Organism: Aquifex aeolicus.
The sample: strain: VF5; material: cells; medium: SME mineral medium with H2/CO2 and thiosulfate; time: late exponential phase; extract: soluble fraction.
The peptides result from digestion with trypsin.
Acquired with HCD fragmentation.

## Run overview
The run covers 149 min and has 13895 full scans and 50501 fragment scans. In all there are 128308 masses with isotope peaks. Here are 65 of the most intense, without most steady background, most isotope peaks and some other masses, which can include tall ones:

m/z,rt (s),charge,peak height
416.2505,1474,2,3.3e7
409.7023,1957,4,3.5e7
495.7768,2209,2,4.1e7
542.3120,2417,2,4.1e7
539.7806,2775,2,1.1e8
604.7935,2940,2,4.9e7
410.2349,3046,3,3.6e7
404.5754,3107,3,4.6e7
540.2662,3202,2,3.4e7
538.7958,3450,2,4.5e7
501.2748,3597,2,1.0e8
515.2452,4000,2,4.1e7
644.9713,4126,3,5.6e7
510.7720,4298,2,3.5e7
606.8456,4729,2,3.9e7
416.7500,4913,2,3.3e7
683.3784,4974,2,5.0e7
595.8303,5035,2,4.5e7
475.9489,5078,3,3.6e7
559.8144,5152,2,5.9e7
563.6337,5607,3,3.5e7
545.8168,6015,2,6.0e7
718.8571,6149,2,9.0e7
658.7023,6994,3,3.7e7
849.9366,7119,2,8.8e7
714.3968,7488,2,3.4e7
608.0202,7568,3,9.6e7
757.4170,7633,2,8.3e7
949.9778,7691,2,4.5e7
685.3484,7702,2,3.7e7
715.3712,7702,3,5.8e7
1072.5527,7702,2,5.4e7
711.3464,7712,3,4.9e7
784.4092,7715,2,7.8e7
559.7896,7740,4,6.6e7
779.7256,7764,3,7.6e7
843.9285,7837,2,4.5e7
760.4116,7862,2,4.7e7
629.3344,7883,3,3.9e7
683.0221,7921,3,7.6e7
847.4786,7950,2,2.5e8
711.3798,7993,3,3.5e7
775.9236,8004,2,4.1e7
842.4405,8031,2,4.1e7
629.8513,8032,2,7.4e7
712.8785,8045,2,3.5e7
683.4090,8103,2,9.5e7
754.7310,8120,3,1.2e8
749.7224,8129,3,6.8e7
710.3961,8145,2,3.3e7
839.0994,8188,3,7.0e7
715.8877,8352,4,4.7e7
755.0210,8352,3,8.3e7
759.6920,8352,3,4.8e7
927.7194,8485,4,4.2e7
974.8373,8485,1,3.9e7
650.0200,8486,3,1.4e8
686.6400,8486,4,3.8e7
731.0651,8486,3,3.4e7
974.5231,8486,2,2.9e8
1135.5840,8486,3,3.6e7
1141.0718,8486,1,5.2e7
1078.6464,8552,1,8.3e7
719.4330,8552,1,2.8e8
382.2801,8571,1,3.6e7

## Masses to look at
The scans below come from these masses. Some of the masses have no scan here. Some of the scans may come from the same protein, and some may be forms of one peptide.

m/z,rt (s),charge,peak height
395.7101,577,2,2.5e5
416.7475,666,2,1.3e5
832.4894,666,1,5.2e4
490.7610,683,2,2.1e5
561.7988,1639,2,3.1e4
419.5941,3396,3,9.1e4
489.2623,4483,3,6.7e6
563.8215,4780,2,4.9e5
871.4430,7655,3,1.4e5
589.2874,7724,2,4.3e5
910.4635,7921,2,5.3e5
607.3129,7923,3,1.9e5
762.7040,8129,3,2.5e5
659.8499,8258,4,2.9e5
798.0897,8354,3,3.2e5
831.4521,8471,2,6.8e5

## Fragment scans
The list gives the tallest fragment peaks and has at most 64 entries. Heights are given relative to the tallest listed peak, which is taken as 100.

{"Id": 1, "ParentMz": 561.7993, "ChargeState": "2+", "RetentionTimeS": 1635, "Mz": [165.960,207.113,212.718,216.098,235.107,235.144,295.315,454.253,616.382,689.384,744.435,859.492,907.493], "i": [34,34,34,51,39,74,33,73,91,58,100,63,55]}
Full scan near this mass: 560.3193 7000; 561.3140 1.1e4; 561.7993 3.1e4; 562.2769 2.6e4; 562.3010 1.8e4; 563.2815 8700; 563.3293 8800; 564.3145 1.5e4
Top candidate: SGAYQEALKR (0.90)
From: Glutamate racemase (murI, O66662)
Explained peaks:
ion	m/z
y6	744.435
y5	616.382
y7++	454.253
y7	907.493
b3	216.098
internal AY	235.107
internal AY-CO	207.113

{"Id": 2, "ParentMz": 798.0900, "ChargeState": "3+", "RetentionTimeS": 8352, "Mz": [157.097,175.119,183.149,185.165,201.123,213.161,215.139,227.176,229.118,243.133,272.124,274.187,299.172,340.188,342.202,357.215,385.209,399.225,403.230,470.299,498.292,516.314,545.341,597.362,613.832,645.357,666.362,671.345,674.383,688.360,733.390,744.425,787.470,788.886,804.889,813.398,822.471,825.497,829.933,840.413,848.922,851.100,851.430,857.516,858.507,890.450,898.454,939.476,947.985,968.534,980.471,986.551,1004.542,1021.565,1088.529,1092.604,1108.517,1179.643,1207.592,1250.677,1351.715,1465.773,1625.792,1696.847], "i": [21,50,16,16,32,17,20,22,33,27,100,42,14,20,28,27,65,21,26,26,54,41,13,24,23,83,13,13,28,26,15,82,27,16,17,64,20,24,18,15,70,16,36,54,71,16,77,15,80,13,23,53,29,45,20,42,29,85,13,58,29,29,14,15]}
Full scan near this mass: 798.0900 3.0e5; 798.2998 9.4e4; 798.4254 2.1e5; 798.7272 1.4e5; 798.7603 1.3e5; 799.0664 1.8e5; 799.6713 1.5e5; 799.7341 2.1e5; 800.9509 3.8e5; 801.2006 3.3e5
Top candidate: GVDLLVVAC(+57.02)NTASAYALEELKR (0.99)
From: Glutamate racemase (murI, O66662)
Explained peaks:
ion	m/z
b3	272.124
y10	1179.643
y17++	947.985
y16++	898.454
y7	858.507
y15++	848.922
b4	385.209
y14++	813.398
y11	1250.677
b5	498.292
y1	175.119
y8	1021.565
y9	1092.604
internal DL	229.118
internal DL-CO	201.123
y13	1465.773
y18++	1004.542
y12	1351.715
y5	674.383
internal DLL	342.202
a4	357.215
internal LE	243.133
y6	787.470
a5	470.299
b6	597.362
internal LL	227.176
b2	157.097
internal LV	213.161
y14-NH3++	804.889
internal LV-CO	185.165
y15	1696.847
y13++	733.390
y17-NH3++	939.476
y15-NH3++	840.413
y14	1625.792
y4	545.341
Likely interfering peptide: TLGNVVDPYEVVQEYGLDEVR (3+), giving b2 215.139, y2 274.187, y3 403.230, y6 688.360, y7 851.430, y8 980.471, b10 1088.529, y10 1207.592

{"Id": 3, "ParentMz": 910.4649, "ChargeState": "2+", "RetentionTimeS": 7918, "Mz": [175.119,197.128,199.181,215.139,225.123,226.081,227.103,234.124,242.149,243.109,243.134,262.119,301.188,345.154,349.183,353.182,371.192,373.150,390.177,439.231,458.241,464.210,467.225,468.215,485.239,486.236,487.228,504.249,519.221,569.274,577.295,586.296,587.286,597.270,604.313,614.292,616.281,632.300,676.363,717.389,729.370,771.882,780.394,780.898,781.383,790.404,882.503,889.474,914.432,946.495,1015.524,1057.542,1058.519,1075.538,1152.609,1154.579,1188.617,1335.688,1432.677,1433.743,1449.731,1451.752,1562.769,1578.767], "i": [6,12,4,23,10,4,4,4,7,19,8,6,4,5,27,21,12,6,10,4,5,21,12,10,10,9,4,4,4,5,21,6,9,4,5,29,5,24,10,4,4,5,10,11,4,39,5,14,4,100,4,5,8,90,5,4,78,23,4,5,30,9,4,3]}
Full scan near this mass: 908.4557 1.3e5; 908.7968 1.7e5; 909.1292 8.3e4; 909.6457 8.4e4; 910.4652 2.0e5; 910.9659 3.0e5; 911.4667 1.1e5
Top candidate: EIQNFLEGVNVIDSSR (0.99)
From: Glutamate racemase (murI, O66662)
Explained peaks:
ion	m/z
y9	946.495
y10	1075.538
y11	1188.617
y7	790.404
y13	1449.731
b5-H2O	614.292
y3	349.183
b5	632.300
y12	1335.688
a2	215.139
y4	464.210
y5	577.295
b3-H2O	353.182
internal QN	243.109
y8	889.474
b4-H2O	467.225
b3	371.192
y14-H2O++ M+1	780.898
b2-H2O	225.123
internal QNF	390.177
y6	676.363
b4	485.239
y14-H2O++	780.394
b2	243.134
y10-NH3	1058.519
internal IQ	242.149
y11-NH3++	586.296
internal NF	262.119
y1	175.119
a5	604.313
internal NF-CO	234.124
b8-NH3	914.432

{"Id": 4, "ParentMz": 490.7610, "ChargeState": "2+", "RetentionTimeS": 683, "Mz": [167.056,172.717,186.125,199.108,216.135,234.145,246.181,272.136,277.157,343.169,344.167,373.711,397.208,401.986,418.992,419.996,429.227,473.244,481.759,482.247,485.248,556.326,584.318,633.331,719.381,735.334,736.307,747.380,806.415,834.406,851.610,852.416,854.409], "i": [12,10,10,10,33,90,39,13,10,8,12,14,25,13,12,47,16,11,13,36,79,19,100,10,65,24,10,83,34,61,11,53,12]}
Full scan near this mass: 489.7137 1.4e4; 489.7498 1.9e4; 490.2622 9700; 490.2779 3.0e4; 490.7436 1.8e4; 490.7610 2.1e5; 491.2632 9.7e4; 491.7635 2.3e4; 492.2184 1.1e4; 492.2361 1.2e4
Top candidate: RAGAEVYSK (0.75)
From: Glutamate racemase (murI, O66662), if the peptide is right
Explained peaks:
ion	m/z
b6	584.318
y2	234.145
b7	747.380
b5	485.248
a7	719.381
b8	834.406
prec-NH3++	482.247
y8-H2O	806.415
y2-H2O	216.135
y3	397.208
prec-H2O++	481.759

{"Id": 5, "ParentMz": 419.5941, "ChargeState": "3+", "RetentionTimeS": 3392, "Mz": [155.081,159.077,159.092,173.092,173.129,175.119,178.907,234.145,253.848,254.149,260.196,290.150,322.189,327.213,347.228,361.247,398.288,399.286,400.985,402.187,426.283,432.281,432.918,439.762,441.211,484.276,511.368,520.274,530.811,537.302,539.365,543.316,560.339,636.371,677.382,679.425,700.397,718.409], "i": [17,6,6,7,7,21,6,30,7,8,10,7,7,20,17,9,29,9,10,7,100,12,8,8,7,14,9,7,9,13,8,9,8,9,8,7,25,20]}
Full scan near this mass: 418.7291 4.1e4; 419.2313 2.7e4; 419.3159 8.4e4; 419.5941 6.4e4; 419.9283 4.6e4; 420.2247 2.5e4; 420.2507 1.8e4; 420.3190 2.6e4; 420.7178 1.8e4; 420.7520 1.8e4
Top candidate: RIGVIGTQATIK (0.99)
From: Glutamate racemase (murI, O66662)
Explained peaks:
ion	m/z
b4	426.283
a4	398.288
y7-H2O	700.397
y7	718.409
b3	327.213
internal AT-H2O	155.081
y4	432.281
y2	260.196
a5	511.368
y3	361.247
y5-NH3	543.316
b9-H2O++	439.762
b5	539.365
y5	560.339
internal AT	173.092
b7-H2O	679.425
y6-H2O++	322.189
internal GT	159.077

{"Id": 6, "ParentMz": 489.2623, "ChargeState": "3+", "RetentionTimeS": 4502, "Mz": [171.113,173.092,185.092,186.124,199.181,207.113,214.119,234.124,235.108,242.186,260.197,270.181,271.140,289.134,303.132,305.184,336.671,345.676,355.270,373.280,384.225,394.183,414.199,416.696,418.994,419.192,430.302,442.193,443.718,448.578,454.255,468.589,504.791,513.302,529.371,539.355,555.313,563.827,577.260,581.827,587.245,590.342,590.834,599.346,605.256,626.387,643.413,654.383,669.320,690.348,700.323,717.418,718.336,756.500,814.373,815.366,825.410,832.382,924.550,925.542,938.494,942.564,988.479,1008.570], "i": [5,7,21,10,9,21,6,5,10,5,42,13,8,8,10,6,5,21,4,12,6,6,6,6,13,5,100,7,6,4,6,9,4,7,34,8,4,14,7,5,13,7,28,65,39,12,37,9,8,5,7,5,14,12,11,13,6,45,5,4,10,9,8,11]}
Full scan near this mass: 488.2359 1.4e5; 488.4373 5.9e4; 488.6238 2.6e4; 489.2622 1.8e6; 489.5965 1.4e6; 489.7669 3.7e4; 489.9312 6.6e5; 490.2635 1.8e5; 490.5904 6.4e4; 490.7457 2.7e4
Top candidate: IGIFDSGAGGMTVLK (0.60)
From: Glutamate racemase (murI, O66662), if the peptide is right
Explained peaks:
ion	m/z
y2	260.197
b2	171.113
y2-H2O	242.186
b7	690.348

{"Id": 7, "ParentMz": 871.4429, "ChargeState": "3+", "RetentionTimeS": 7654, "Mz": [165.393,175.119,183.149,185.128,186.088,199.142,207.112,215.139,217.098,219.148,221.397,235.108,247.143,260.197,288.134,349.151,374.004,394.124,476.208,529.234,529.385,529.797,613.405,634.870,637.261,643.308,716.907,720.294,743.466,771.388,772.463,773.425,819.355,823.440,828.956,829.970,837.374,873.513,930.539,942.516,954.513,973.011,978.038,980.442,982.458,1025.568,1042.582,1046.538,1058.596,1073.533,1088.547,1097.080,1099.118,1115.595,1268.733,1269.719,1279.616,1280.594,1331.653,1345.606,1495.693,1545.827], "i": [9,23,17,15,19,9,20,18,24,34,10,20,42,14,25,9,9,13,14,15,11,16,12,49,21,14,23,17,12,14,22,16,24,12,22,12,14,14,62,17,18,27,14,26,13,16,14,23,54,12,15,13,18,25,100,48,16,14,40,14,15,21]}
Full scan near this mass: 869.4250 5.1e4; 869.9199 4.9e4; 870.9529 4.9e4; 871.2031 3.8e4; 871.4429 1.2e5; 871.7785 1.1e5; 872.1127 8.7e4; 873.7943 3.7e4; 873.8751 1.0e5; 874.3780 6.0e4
Top candidate: no peptide assigned

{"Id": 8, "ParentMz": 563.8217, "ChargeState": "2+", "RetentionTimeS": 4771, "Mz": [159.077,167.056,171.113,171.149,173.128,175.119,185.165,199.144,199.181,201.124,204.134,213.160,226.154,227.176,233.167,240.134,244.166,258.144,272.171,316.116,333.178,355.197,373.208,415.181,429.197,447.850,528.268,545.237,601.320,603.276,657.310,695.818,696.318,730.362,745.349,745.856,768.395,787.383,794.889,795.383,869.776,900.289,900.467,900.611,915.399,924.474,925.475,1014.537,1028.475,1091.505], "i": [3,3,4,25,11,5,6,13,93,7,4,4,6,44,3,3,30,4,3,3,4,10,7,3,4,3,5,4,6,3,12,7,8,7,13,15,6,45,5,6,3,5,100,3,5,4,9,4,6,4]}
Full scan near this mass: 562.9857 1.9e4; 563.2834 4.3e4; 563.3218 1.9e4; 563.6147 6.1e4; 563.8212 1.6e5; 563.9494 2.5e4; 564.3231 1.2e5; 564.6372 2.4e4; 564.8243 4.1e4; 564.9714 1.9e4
Top candidate: LILGEEVEPK (0.99)
From: Glutamate racemase (murI, O66662)
Explained peaks:
ion	m/z
y8	900.467
a2	199.181
y7	787.383
b2	227.176
y2	244.166
y3-H2O	355.197
y3	373.208
y6	730.362
y5	601.320
y2-H2O	226.154
internal LGEE	429.197
internal LG	171.113
internal GEEV	415.181
internal GEE	316.116

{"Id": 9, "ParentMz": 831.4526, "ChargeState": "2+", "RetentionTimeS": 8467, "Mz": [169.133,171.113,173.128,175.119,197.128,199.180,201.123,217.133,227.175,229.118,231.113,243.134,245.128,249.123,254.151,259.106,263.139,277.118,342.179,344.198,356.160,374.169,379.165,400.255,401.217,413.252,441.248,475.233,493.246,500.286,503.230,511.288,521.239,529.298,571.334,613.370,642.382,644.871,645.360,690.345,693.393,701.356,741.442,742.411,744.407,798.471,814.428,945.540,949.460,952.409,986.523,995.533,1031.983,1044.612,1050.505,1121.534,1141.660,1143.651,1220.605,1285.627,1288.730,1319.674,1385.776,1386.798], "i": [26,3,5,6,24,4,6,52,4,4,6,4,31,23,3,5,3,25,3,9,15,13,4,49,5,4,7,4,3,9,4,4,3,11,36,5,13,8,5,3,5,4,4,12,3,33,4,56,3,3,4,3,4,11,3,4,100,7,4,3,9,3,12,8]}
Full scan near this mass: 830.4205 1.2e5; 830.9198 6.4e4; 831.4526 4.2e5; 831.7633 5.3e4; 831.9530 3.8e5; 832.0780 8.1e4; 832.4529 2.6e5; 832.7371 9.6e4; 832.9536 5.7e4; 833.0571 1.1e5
Top candidate: EFPFPVFGVIEPGVK (0.99)
From: Glutamate racemase (murI, O66662)
Explained peaks:
ion	m/z
y11	1141.660
y9	945.540
internal FP-CO	217.133
y4	400.255
y11++	571.334
y8	798.471
internal FP	245.128
internal PV-CO	169.133
b2	277.118
internal PV	197.128
a2	249.123
b3-H2O	356.160
y6	642.382
b3	374.169
y13	1385.776
y10	1044.612
y5	529.298
y12	1288.730
internal PVFGV	500.286
internal FPV	344.198
y12++	644.871
internal PFPV	441.248
internal PVFGVI	613.370
y13++	693.393
b2-H2O	259.106
internal PVFG	401.217
b4-H2O	503.230
y5-H2O	511.288
internal IE	243.134
internal PGV	254.151
a4	493.246
internal PFP	342.179
b4	521.239

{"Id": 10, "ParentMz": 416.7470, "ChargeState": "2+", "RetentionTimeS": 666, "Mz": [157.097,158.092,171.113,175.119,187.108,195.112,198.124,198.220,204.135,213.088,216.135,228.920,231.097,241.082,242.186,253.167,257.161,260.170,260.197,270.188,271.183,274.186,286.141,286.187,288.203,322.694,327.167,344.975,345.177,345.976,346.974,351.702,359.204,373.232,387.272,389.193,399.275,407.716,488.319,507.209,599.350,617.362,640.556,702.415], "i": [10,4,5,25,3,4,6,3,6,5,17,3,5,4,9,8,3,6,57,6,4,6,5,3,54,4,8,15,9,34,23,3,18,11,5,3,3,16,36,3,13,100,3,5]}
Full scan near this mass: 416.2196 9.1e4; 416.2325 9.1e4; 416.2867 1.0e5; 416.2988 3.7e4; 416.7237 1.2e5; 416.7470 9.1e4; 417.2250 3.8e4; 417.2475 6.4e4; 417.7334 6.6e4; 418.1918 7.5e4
Top candidate: SKETIVR (0.99)
From: Glutamate racemase (murI, O66662)
Explained peaks:
ion	m/z
y5	617.362
y4	488.319
y1	175.119
b2	216.135
y5-H2O	599.350
y6++	373.232
b3	345.177
b3-H2O	327.167
y2	274.186
b2-H2O	198.124
internal ET-H2O	213.088
y3	387.272
internal ET	231.097
y1-NH3	158.092
y2-NH3	257.161

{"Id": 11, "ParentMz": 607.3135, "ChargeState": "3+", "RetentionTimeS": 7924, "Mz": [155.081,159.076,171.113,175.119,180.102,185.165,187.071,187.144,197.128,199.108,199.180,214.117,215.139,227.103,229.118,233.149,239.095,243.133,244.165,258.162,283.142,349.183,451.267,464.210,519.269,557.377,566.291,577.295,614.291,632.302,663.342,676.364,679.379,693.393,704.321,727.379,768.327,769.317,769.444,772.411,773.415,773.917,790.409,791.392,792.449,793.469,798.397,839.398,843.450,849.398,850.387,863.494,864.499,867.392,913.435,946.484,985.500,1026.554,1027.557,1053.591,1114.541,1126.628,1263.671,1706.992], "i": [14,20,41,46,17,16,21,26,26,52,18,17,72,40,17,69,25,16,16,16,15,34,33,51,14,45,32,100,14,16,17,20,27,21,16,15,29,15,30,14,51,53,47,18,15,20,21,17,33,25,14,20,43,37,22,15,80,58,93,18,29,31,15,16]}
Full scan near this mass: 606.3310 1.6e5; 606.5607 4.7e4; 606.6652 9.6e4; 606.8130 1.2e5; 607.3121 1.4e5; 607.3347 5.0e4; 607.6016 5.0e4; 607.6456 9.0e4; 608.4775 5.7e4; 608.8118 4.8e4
The same neutral mass as scan 3, at another charge and at about the same time. Shared peaks include that scan's b2, b5, y1, y3, y4, y5, y6 and y7.
Top candidate: EIQNFLEGVNVIDSSR (0.99)
From: Glutamate racemase (murI, O66662)
Explained peaks:
ion	m/z
y5	577.295
a2	215.139
y4	464.210
y7	790.409
y1	175.119
y3	349.183
b8-H2O	913.435
y6	676.364
b5	632.302
b2	243.133
b6-H2O	727.379
b5-H2O	614.291
Likely interfering peptide: IGTPANHVYALLDYLR (3+), giving b2 171.113, y3 451.267, y4 566.291, y5 679.379, y7 863.494

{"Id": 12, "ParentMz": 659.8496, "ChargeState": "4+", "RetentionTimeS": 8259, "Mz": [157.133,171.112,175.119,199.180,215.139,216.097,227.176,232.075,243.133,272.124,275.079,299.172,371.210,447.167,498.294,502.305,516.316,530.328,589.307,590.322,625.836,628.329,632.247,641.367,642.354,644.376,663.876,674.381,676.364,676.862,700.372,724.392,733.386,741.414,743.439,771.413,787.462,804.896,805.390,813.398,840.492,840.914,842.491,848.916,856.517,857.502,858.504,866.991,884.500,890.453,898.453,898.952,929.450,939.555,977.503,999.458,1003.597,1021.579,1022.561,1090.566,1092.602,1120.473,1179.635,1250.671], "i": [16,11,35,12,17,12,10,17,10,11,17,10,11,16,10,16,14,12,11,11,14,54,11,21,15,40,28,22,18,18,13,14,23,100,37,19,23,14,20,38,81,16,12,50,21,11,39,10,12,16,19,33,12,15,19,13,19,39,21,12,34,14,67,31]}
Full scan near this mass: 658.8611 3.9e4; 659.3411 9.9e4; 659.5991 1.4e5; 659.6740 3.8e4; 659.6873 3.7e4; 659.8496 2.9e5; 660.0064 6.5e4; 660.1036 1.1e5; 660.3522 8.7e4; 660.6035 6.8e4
Top candidate: DKGVDLLVVAC(+57.02)NTASAYALEELKR isolated at M+1 (0.99)
From: Glutamate racemase (murI, O66662)
Explained peaks:
ion	m/z
b7	741.414
y10	1179.635
b6	628.329
y15++	848.916
y7	858.504
y14++	813.398
y1	175.119
y9	1092.602
y16++ M+1	898.952
y11	1250.671
y6	787.462
y13++	733.386
y5	674.381
y16++	898.453
y12++ M+1	676.862
y12++	676.364
internal C(+57.02)N	275.079
internal AC(+57.02)	232.075
internal LE-CO	215.139
internal AC(+57.02)NT	447.167
b9	939.555
y11++	625.836
b7-NH3	724.392
internal LL-CO	199.180
internal NT	216.097
b7++	371.210
y10++	590.322
internal GVD	272.124
internal VA	171.112
internal LL	227.176
internal LE	243.133

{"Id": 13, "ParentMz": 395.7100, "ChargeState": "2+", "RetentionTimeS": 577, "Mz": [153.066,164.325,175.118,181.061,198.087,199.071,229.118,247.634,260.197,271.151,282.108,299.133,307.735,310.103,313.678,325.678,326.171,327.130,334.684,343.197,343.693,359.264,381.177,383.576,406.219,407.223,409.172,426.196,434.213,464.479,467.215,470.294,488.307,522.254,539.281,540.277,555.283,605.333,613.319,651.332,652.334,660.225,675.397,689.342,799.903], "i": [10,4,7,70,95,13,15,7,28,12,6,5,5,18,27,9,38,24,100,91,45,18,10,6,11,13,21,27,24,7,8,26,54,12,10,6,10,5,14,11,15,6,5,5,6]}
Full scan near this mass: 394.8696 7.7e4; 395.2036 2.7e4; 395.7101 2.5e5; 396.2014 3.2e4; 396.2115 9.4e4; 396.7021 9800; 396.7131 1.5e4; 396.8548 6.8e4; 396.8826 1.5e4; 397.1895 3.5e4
Top candidate: no confident match

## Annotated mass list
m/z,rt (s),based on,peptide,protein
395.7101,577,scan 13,unassigned,-
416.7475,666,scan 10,SKETIVR,murI
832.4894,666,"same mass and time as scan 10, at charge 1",SKETIVR,murI
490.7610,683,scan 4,RAGAEVYSK (uncertain),"murI, if the peptide is right"
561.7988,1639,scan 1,SGAYQEALKR,murI
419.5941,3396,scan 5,RIGVIGTQATIK,murI
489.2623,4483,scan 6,IGIFDSGAGGMTVLK (uncertain),"murI, if the peptide is right"
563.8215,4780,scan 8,LILGEEVEPK,murI
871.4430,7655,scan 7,unassigned,-
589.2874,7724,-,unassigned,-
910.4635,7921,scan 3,EIQNFLEGVNVIDSSR,murI
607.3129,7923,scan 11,EIQNFLEGVNVIDSSR,murI
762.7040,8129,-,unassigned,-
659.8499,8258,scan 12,DKGVDLLVVAC(+57.02)NTASAYALEELKR isolated at M+1,murI
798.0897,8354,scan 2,GVDLLVVAC(+57.02)NTASAYALEELKR,murI
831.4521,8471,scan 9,EFPFPVFGVIEPGVK,murI

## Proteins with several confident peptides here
- Scans 1, 2, 3, 5, 8, 9, 10, 11 and 12: 8 peptides of Glutamate racemase (murI, O66662). These scans cover residues 43-49, 60-98, 108-129, 187-202 and 237-246 of its 254 residues. Scans 4 and 6 may belong here too.